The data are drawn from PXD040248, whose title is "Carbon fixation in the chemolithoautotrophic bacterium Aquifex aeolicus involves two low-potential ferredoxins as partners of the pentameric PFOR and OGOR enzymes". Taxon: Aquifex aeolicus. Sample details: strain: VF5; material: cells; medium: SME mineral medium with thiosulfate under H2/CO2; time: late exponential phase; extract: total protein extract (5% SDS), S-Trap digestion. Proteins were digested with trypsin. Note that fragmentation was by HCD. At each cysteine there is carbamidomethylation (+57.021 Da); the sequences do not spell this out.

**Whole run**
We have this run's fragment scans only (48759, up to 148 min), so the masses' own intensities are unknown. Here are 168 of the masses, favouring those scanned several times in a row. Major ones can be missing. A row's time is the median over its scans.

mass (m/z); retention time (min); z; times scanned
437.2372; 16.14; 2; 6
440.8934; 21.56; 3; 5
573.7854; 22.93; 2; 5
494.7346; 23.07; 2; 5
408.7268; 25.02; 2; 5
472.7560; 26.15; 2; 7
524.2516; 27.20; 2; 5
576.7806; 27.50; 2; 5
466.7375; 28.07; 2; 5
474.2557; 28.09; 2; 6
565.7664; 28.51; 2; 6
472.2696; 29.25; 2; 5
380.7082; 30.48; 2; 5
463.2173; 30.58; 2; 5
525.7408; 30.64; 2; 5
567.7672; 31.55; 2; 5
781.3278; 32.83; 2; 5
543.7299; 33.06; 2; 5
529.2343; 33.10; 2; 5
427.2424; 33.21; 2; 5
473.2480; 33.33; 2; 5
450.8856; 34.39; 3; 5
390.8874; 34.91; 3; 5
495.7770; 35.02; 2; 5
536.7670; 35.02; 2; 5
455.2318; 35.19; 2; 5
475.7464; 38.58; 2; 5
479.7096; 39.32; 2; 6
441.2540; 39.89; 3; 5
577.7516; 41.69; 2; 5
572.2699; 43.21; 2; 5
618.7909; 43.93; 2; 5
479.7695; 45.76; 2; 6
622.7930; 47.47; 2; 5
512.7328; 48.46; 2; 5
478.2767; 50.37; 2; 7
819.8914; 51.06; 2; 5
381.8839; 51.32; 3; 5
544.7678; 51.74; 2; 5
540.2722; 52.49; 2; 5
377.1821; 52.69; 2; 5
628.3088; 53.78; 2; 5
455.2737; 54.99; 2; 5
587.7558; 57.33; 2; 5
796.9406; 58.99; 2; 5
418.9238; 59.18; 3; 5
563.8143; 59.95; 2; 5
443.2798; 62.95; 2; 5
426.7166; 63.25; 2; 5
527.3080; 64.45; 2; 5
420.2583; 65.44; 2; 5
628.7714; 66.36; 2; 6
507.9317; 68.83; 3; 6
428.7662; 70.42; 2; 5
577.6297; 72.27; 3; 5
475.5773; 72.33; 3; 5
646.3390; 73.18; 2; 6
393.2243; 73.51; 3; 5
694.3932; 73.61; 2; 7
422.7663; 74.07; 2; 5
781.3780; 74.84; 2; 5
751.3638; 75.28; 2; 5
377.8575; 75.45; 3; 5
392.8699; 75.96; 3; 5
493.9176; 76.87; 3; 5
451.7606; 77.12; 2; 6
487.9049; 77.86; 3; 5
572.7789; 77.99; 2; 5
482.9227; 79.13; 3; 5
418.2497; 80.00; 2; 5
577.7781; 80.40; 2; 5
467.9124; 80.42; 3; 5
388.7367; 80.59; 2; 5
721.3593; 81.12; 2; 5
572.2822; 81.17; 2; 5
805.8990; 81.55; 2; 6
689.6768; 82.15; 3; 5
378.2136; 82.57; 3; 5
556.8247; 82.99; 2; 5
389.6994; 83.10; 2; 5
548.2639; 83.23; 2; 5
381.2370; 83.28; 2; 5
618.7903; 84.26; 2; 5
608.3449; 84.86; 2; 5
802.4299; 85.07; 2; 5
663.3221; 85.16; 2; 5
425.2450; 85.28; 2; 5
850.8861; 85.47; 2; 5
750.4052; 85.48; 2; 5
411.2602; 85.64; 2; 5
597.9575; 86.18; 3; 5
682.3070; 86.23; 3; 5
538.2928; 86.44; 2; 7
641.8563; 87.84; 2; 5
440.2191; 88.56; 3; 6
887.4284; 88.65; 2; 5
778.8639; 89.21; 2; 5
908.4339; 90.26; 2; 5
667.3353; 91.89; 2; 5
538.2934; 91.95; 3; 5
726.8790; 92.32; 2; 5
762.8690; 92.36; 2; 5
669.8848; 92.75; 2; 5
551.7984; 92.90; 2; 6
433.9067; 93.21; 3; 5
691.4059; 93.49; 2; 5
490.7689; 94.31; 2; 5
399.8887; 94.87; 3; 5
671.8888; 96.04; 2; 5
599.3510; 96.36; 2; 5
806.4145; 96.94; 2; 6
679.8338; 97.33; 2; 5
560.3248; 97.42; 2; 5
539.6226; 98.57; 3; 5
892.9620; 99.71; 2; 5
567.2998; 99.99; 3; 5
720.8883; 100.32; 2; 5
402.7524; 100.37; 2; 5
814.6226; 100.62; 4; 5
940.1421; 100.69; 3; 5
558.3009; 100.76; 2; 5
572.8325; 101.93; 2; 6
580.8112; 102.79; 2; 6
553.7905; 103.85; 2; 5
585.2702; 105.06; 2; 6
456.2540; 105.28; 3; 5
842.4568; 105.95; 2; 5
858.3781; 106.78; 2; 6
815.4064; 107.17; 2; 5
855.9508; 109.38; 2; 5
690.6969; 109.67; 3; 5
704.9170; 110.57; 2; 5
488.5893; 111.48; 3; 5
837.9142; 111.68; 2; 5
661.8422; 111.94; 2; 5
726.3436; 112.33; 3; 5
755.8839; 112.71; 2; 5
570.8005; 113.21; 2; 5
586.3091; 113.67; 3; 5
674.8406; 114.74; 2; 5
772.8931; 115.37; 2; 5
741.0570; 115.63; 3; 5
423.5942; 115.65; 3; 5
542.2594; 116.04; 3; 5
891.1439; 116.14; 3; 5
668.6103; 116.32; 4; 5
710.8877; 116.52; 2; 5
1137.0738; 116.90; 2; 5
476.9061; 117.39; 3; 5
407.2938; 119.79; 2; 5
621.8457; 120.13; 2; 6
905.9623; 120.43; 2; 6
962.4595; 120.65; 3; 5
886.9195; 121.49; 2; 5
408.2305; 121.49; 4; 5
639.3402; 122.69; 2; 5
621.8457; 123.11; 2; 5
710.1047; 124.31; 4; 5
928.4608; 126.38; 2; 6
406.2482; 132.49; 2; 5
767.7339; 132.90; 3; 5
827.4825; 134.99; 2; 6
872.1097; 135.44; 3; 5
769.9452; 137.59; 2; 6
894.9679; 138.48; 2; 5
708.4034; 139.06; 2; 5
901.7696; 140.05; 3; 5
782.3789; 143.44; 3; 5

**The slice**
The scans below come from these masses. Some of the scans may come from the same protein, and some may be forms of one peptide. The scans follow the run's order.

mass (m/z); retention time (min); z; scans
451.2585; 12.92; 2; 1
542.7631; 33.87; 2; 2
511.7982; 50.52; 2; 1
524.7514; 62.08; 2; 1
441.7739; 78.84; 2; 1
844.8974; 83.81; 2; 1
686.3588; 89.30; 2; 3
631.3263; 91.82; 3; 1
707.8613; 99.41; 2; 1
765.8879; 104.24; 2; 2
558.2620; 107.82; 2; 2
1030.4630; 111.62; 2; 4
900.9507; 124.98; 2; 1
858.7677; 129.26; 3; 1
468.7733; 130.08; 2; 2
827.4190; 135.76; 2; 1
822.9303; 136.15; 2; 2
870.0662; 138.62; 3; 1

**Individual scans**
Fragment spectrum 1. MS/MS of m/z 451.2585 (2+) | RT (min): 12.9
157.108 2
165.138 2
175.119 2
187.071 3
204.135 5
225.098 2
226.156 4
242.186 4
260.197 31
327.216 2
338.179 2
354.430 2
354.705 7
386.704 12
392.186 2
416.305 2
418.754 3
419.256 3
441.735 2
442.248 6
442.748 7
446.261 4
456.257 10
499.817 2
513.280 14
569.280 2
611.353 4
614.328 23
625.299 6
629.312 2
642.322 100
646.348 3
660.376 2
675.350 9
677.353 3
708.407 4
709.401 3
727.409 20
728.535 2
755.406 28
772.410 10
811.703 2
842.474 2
Interpretation: RVAEGELK [99%]
Labelled peaks:
187.071  int EG
242.186  y2-H2O
260.197  y2
327.216  b3
442.748  parent-NH3^2+
446.261  y4
456.257  b4
513.280  b5
614.328  a6
625.299  b6-NH3
629.312  y6-NH3
642.322  b6
646.348  y6
727.409  a7
755.406  b7

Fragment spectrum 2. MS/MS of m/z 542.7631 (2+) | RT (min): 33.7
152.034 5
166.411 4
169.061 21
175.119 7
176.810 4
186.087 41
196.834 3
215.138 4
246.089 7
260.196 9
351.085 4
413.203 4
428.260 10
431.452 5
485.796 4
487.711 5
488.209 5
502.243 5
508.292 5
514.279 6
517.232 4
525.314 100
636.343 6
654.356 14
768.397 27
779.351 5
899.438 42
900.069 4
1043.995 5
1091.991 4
Interpretation: none found

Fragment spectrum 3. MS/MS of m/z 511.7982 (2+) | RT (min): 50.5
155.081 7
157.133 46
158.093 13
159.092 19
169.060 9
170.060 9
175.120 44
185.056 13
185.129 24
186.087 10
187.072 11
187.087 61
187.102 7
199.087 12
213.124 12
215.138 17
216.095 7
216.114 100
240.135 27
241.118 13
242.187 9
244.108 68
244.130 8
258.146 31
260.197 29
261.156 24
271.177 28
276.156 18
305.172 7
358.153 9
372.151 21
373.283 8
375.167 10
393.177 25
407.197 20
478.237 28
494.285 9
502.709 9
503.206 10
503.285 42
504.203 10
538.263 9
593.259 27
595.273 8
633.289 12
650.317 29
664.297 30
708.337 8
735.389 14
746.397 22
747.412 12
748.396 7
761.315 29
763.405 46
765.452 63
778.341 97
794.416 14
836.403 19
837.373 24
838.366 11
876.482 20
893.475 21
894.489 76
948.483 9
Interpretation: KESSFAILK [99%]
Labelled peaks:
240.135  b2-H2O
241.118  b2-NH3
242.187  y2-H2O
258.146  b2
260.197  y2
373.283  y3
393.177  int SSFA
503.285  parent-NH3^2+
633.289  b6-NH3
650.317  b6
763.405  b7
765.452  y7
876.482  b8
894.489  y8

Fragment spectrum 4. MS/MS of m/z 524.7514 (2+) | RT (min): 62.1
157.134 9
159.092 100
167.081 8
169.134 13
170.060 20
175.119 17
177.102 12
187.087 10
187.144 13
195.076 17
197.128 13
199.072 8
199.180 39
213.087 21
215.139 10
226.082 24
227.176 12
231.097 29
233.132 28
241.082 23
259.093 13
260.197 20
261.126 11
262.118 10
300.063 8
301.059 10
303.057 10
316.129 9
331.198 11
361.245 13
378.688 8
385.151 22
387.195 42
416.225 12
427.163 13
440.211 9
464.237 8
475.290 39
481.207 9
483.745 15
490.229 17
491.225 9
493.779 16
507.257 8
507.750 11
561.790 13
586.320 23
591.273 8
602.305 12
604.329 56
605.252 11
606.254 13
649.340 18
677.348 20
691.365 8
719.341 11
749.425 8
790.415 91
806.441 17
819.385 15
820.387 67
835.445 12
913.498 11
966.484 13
Interpretation: EEWENTLK [99%]
Labelled peaks:
159.092  imm W
231.097  a2
241.082  b2-H2O
259.093  b2
260.197  y2
361.245  y3
387.195  y6-NH3^2+
427.163  b3-H2O
475.290  y4
586.320  y5-H2O
604.329  y5
790.415  y6

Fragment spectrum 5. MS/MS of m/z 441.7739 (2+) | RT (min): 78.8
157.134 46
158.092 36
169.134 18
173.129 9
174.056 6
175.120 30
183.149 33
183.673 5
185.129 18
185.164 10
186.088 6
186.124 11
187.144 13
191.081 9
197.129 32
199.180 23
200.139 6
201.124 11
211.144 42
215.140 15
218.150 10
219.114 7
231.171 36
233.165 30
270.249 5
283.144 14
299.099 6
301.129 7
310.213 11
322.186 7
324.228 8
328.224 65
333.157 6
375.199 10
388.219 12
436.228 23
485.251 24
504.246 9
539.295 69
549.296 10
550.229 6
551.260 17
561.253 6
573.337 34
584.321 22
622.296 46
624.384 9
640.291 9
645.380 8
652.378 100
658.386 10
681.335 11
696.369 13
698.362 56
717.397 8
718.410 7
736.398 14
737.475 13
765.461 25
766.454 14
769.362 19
Interpretation: unknown

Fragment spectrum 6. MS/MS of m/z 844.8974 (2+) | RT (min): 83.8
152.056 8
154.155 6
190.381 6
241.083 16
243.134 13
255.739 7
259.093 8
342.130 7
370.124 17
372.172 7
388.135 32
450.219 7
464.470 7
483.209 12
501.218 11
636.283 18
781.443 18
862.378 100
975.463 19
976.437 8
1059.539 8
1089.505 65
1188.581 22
Interpretation: EEELVNLPEGESSEK [99%]
Labelled peaks:
241.083  b2-H2O
243.134  int EL
259.093  b2
370.124  b3-H2O
388.135  b3
450.219  y4
483.209  b4-H2O
501.218  b4
636.283  y6
862.378  y8
975.463  y9
1089.505  y10
1188.581  y11

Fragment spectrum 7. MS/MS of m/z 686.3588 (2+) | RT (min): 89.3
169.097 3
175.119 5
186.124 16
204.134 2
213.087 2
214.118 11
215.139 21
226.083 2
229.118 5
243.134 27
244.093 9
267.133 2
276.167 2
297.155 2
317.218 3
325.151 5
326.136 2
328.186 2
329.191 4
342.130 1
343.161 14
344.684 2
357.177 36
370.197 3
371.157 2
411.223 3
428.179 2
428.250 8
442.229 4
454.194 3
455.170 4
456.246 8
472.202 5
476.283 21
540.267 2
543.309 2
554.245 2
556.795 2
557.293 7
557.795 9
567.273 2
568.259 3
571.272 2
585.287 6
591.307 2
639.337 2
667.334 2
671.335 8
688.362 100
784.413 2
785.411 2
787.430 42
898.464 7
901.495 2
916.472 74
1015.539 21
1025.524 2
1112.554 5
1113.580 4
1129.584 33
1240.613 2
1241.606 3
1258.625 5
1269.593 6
Interpretation: IENVEVPDSLTR [99%]
Labelled peaks:
175.119  y1
186.124  int NV-CO
213.087  int PD
214.118  int NV
215.139  a2
226.083  int EN-H2O
229.118  int VE
243.134  b2
244.093  int EN
276.167  y2
325.151  int ENV-H2O
328.186  int VEV
343.161  int ENV
344.684  y6^2+
357.177  b3
428.250  a4
442.229  int NVEV
456.246  b4
472.202  int ENVE
476.283  y4
557.293  a5
567.273  b5-H2O
568.259  b5-NH3
585.287  b5
591.307  y5
667.334  b6-NH3
671.335  y6-NH3
688.362  y6
787.430  y7
898.464  y8-H2O
916.472  y8
1015.539  y9
1112.554  y10-NH3
1129.584  y10
1240.613  y11-H2O
1241.606  y11-NH3
1258.625  y11

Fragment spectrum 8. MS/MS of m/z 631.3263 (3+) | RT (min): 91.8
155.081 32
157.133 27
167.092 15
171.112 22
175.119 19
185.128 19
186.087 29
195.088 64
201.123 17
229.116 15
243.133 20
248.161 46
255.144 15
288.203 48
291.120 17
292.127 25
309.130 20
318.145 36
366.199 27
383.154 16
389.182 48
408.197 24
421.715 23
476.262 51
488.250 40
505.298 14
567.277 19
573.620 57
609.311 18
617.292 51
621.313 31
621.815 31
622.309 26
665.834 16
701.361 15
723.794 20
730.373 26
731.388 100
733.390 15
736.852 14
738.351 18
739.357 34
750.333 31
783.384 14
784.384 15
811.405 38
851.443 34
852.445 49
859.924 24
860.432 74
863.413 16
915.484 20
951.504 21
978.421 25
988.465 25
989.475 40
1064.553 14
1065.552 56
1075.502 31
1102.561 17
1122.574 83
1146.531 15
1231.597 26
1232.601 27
Interpretation: GIPGYAVELEEPEKETK at M+3 [99%]
Labelled peaks:
171.112  b2
248.161  y2
292.127  int GYA
318.145  int PGY
366.199  y6^2+
389.182  int PGYA
421.715  y7-H2O^2+
488.250  b5
505.298  y4
573.620  y15^3+
617.292  int PGYAVE
665.834  y11^2+
701.361  y12^2+
731.388  y6
811.405  y14^2+
859.924  y15^2+
860.432  y7
863.413  b16-NH3^2+
989.475  y8
1102.561  y9
1231.597  y10
1232.601  y10 iso1

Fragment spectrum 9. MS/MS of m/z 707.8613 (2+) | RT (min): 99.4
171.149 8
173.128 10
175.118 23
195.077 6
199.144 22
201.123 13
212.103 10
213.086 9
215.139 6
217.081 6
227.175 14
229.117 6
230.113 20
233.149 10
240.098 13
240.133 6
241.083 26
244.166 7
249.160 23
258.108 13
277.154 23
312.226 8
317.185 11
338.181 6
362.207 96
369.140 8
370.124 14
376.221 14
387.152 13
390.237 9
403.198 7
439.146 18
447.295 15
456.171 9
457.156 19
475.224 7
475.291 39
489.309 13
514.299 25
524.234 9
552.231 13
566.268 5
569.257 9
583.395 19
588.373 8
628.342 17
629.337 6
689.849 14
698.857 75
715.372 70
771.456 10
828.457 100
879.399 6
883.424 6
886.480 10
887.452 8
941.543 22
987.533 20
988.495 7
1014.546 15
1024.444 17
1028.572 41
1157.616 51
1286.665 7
Interpretation: QEESILSNPLER [99%]
Labelled peaks:
173.128  int SI-CO
175.118  y1
201.123  int SI
212.103  int NP
217.081  int ES
227.175  int IL
230.113  a2
240.098  b2-H2O
241.083  b2-NH3
258.108  b2
369.140  b3-H2O
370.124  b3-NH3
387.152  b3
456.171  b4-H2O
457.156  b4-NH3
514.299  y4
569.257  b5-H2O
628.342  y5
698.857  parent-H2O^2+
715.372  y6
828.457  y7
883.424  b8-H2O
941.543  y8
1028.572  y9
1157.616  y10
1286.665  y11

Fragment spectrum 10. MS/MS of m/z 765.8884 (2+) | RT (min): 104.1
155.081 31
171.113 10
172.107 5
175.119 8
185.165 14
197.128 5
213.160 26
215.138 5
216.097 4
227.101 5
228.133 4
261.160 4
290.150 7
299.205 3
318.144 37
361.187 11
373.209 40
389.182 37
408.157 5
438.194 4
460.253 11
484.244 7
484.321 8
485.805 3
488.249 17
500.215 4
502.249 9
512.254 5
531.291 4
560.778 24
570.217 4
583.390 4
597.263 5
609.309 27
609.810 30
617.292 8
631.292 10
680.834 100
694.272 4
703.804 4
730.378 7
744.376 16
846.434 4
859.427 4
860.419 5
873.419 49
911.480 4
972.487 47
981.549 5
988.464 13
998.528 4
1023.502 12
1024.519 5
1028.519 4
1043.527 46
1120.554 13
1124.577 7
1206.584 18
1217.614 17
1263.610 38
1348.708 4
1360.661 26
Interpretation: GIPGYAVELEEPEK [99%]
Labelled peaks:
155.081  int PG
171.113  b2
227.101  int EP
318.144  int PGY
373.209  y3
389.182  int PGYA
460.253  a5
484.244  y4-H2O
488.249  b5
502.249  y4
617.292  int PGYAVE
631.292  y5
680.834  y12^2+
744.376  y6
873.419  y7
972.487  y8
1043.527  y9
1206.584  y10
1263.610  y11
1360.661  y12

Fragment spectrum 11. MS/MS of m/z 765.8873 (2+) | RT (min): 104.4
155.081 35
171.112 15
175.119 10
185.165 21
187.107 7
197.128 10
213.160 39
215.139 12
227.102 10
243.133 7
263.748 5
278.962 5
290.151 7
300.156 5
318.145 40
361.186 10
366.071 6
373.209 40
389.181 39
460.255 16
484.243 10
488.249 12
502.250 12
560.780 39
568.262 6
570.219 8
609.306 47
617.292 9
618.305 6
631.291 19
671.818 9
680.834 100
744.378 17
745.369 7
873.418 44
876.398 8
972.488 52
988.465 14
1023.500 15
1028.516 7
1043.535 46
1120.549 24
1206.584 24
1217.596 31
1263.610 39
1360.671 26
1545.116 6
The same precursor as scan 10 and at about the same time. Shared peaks include that scan's y6, y7, y8, y9, y10, y11, y12 and y12^2+.
Interpretation: GIPGYAVELEEPEK [99%]
Labelled peaks:
155.081  int PG
171.112  b2
215.139  int EL-CO
227.102  int EP
243.133  int EL
300.156  int AVE
318.145  int PGY
373.209  y3
389.181  int PGYA
460.255  a5
484.243  y4-H2O
488.249  b5
502.250  y4
617.292  int PGYAVE
631.291  y5
680.834  y12^2+
744.378  y6
873.418  y7
972.488  y8
1043.535  y9
1206.584  y10
1263.610  y11
1360.671  y12

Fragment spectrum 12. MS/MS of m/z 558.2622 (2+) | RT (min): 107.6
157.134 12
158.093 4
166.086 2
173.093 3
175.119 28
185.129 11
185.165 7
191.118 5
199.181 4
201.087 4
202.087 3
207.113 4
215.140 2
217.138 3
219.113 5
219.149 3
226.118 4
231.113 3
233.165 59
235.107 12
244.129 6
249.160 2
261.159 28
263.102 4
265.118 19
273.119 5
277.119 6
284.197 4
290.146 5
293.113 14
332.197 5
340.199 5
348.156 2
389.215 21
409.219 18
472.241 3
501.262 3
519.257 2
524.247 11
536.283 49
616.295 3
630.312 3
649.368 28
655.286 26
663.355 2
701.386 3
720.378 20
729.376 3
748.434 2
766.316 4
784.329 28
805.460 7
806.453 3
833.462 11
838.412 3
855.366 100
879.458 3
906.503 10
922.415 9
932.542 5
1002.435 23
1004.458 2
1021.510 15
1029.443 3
Interpretation: LFAEMDFSR [99%]
Labelled peaks:
158.093  y1-NH3
173.093  int AE-CO
175.119  y1
191.118  int FA-CO
201.087  int AE
207.113  int FS-CO
219.113  int FA
233.165  a2
235.107  int FS
261.159  b2
263.102  int DF
332.197  b3
348.156  int FAE
409.219  y3
524.247  y4
655.286  y5
766.316  y6-H2O
784.329  y6
855.366  y7
1002.435  y8
Probable co-eluting peptide: YELDKDTGVIFVDR (3+, m/z 557.28): y2 290.146, b2 293.113, y3 389.215, y4 536.283, y5 649.368, y6 748.434, y7 805.460, y8 906.503, b8 922.415

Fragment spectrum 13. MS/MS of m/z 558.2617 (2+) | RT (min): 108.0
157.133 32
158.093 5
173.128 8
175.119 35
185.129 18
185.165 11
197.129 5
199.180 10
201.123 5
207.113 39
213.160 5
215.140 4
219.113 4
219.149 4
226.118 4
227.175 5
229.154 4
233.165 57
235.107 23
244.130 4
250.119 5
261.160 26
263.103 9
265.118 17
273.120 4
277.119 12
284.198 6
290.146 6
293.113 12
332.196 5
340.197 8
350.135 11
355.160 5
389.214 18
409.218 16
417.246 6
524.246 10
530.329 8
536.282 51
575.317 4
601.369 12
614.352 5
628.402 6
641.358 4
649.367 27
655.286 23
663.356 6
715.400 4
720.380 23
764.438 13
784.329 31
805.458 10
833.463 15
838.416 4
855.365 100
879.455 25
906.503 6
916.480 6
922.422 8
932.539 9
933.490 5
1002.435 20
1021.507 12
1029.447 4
The same precursor as scan 12 and at about the same time. The peaks in common include scan 12's b3, y1, y3, y4, y5, y6, y7 and y8.
Interpretation: LFAEMDFSR [99%]
Labelled peaks:
158.093  y1-NH3
175.119  y1
233.165  a2
261.160  b2
332.196  b3
350.135  int DFS
409.218  y3
524.246  y4
655.286  y5
784.329  y6
855.365  y7
1002.435  y8
Probable co-eluting peptide: YELDKDTGVIFVDR (3+, m/z 557.28): y2 290.146, b2 293.113, y3 389.214, y4 536.282, y5 649.367, y7 805.458, y8 906.503

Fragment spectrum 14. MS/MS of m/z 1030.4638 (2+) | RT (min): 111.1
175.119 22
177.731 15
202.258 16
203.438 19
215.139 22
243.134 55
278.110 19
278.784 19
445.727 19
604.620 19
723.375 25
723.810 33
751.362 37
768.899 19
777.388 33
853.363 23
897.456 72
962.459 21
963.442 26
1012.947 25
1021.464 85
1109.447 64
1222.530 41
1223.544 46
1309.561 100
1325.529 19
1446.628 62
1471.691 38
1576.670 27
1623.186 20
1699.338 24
Interpretation: unknown

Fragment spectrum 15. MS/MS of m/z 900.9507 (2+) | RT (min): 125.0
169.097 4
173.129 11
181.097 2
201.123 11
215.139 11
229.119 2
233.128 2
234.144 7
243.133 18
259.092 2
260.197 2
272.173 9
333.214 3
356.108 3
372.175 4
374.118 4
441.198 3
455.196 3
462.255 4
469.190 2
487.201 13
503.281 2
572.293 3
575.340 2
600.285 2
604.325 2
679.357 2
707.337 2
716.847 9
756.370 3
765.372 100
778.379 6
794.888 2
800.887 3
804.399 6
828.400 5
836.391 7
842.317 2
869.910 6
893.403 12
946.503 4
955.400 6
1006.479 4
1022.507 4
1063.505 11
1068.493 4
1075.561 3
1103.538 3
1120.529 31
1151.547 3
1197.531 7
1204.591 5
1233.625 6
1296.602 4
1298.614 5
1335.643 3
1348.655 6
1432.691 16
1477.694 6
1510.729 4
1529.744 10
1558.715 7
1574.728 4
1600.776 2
Interpretation: SIAPPMEEEEILEVSK [99%]
Labelled peaks:
169.097  int AP
173.129  a2
201.123  b2
215.139  int EI-CO
229.119  int EV
234.144  y2
243.133  int EI
259.092  int EE
333.214  y3
372.175  int EEI
455.196  int PPME
462.255  y4
575.340  y5
716.847  y12^2+
756.370  y13-H2O^2+
765.372  y13^2+
800.887  y14^2+
946.503  y8
1075.561  y9
1204.591  y10
1335.643  y11
1432.691  y12
1529.744  y13
1600.776  y14
Probable co-eluting peptide: M(+15.99)PPYFEGGQTPLYMR (2+, m/z 901.91): y5 679.357, y9 1022.507, y10 1151.547, y11 1298.614

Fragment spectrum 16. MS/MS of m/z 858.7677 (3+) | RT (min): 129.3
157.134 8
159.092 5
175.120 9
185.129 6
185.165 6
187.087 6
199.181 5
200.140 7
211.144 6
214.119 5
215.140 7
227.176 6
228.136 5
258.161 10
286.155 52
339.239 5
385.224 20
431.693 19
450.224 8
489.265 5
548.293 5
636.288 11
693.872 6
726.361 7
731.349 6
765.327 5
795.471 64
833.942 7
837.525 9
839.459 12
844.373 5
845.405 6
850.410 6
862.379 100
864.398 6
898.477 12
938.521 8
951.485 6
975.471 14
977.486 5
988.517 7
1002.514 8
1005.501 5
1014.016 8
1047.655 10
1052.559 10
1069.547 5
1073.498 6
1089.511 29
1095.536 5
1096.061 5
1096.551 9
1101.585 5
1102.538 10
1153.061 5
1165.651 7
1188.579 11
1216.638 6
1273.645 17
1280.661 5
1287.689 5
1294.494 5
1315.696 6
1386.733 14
Compared with scan 6, the neutral mass is about 885.50 Da heavier. The peaks in common include that scan's y4, y6, y8, y9, y10 and y11. Shifted by that mass: scan 6's b3 to 1273.645 (b10 here), b4 to 1386.733 (b11 here).
Interpretation: VWVYPLKEEELVNLPEGESSEK [99%]
Labelled peaks:
159.092  imm W
200.140  int NL-CO
211.144  int PL
214.119  int VN
228.136  int NL
258.161  a2
286.155  b2
339.239  int PLK
385.224  b3
431.693  y8^2+
450.224  y4
548.293  b4
636.288  y6
693.872  b11^2+
765.327  y7
844.373  y8-H2O
862.379  y8
975.471  y9
1005.501  y18-NH3^2+
1014.016  y18^2+
1089.511  y10
1095.536  y19^2+
1188.579  y11
1273.645  b10
1386.733  b11

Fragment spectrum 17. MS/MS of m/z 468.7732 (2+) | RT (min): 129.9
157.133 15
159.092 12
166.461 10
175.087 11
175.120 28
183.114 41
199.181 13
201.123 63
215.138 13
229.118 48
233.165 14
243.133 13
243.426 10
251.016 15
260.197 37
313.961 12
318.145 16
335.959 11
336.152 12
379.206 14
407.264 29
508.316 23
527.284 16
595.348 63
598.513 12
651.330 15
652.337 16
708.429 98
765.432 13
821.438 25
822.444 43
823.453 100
Interpretation: LDLSTFLK [99%]
Labelled peaks:
201.123  a2
229.118  b2
260.197  y2
407.264  y3
508.316  y4
595.348  y5
708.429  y6
823.453  y7

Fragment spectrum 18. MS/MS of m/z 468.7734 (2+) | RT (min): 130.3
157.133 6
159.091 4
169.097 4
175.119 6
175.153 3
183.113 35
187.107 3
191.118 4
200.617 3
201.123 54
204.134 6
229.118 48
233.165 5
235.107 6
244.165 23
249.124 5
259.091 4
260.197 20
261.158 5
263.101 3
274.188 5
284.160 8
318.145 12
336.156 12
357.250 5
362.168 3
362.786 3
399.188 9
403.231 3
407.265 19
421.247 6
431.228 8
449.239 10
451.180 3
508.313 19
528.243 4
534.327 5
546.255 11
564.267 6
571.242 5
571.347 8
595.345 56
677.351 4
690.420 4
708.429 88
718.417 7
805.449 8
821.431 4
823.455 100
The same precursor as scan 17 and at about the same time. Recurring here: scan 17's b2, y2, y3, y4, y5, y6 and y7.
Interpretation: LDLSTFLK [99%]
Labelled peaks:
201.123  a2
229.118  b2
233.165  int FL-CO
249.124  int TF
260.197  y2
261.158  int FL
318.145  int STF-H2O
336.156  int STF
407.265  y3
449.239  int LSTF
508.313  y4
595.345  y5
677.351  b6
690.420  y6-H2O
708.429  y6
805.449  y7-H2O
823.455  y7

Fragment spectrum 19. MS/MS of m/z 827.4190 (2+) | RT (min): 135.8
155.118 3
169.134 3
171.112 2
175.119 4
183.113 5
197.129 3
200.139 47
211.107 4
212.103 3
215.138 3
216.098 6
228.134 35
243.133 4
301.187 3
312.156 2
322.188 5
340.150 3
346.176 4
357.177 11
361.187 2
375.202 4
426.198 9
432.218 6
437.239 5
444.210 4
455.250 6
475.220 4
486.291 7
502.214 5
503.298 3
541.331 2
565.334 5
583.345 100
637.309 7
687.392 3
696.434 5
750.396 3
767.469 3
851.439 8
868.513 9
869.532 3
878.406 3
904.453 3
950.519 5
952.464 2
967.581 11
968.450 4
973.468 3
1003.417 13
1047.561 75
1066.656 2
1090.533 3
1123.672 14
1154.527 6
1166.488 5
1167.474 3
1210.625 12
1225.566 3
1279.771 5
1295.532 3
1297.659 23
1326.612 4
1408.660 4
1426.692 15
Interpretation: NLESYPVTIWEFR [99%]
Labelled peaks:
169.134  int PV-CO
175.119  y1
197.129  int PV
200.139  a2
211.107  b2-NH3
215.138  int TI
228.134  b2
243.133  int LE
322.188  y2
340.150  b3-NH3
357.177  b3
426.198  b4-H2O
444.210  b4
637.309  y4
750.396  y5
851.439  y6
950.519  y7
1047.561  y8
1210.625  y9
1297.659  y10
1426.692  y11
Probable co-eluting peptide: NIFGVGVVTAIPPIEK (2+, m/z 827.48): b3 375.202, y4 486.291, y5 583.345, y6 696.434, y7 767.469, y8 868.513, y9 967.581, y10 1066.656, y11 1123.672, y13 1279.771

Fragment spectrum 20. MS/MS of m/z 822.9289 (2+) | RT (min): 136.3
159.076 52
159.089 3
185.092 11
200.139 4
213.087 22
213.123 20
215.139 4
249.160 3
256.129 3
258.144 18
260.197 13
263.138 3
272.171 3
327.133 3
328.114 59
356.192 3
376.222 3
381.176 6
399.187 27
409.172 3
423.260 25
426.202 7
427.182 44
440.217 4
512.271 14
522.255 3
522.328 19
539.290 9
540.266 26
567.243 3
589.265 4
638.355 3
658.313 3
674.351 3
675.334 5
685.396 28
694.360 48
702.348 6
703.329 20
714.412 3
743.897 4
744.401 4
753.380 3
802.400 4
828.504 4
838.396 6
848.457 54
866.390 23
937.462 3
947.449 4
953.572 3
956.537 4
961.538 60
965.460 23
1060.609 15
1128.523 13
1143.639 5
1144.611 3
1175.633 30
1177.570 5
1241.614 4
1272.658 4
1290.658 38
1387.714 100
Interpretation: unknown

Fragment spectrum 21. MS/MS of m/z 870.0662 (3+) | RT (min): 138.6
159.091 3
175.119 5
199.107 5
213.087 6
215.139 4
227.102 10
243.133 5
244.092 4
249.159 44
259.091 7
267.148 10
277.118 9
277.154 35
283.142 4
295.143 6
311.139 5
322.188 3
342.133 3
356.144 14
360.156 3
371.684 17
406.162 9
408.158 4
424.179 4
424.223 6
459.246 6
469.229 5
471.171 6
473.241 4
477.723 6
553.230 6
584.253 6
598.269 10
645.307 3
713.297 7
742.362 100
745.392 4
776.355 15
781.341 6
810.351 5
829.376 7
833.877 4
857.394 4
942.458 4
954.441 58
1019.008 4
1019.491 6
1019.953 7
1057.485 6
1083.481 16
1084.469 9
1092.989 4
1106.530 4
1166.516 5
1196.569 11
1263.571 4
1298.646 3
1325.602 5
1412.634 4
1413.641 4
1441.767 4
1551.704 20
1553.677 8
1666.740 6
Interpretation: IYFFEEIDPEELEPDPGEHFR [99%]
Labelled peaks:
175.119  y1
199.107  int PE-CO
213.087  int DP
215.139  int EI-CO
227.102  int PE
243.133  int EI
249.159  a2
259.091  int EE
267.148  int FF-CO
277.118  int FE
277.154  b2
283.142  int YF-CO
295.143  int FF
311.139  int YF
322.188  y2
356.144  int PEE
371.684  y6^2+
406.162  int FEE
424.223  b3
459.246  y3
469.229  int PEEL
471.171  int DPEE
477.723  y8^2+
553.230  int FFEE
598.269  int PEELE
645.307  y5
742.362  y6
776.355  y13^2+
829.376  b6
833.877  y14^2+
857.394  y7
942.458  b7
954.441  y8
1057.485  b8
1083.481  y9
1084.469  y18-NH3^2+
1092.989  y18^2+
1166.516  y19^2+
1196.569  y10
1325.602  y11
1412.634  b11
1413.641  b11 iso1
1551.704  y13
1666.740  y14

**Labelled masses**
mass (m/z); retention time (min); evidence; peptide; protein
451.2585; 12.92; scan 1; RVAEGELK; CRISPR type III-B/RAMP module-associated protein Cmr5 (O66705)
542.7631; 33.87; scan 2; unknown; -
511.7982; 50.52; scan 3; KESSFAILK; Large ribosomal RNA subunit accumulation protein YceD (O67188)
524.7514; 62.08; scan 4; EEWENTLK; aq_272
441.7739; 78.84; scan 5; unknown; -
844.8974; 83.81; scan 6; EEELVNLPEGESSEK; AAA+ ATPase domain-containing protein (O66642)
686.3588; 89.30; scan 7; IENVEVPDSLTR; CRISPR type III-B/RAMP module-associated protein Cmr5 (O66705)
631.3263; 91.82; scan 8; GIPGYAVELEEPEKETK at M+3; Large ribosomal RNA subunit accumulation protein YceD (O67188)
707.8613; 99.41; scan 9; QEESILSNPLER; aq_1347
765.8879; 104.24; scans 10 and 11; GIPGYAVELEEPEK; Large ribosomal RNA subunit accumulation protein YceD (O67188)
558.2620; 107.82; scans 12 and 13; LFAEMDFSR; CRISPR type III-B/RAMP module-associated protein Cmr5 (O66705)
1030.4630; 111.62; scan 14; unknown; -
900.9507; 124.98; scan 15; SIAPPMEEEEILEVSK; AAA+ ATPase domain-containing protein (O66642)
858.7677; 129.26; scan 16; VWVYPLKEEELVNLPEGESSEK; AAA+ ATPase domain-containing protein (O66642)
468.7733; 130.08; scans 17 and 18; LDLSTFLK; aq_272
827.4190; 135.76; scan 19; NLESYPVTIWEFR; aq_1347
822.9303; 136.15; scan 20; unknown; -
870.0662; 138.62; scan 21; IYFFEEIDPEELEPDPGEHFR; aq_1347

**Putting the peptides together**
- Scans 1, 7, 12 and 13: 3 peptides of CRISPR type III-B/RAMP module-associated protein Cmr5 (aq_384, O66705). These scans cover residues 85-105 and 122-129 of its 133 residues.
- Scans 3, 8, 10 and 11: 3 peptides of Large ribosomal RNA subunit accumulation protein YceD (aq_1103, O67188). These scans cover residues 140-165 of its 174 residues.
- Scans 4, 17 and 18: 2 peptides of Uncharacterized protein aq_272 (aq_272, O66629). These scans cover residues 3-10 and 44-51 of its 149 residues.
- Scans 6, 15 and 16: 3 peptides of AAA+ ATPase domain-containing protein (aq_291, O66642). These scans cover residues 230-245 and 382-403 of its 492 residues.
- Scans 9, 19 and 21: 3 peptides of Uncharacterized protein aq_1347 (aq_1347, O67362). These scans cover residues 18-29, 79-99 and 128-140 of its 176 residues.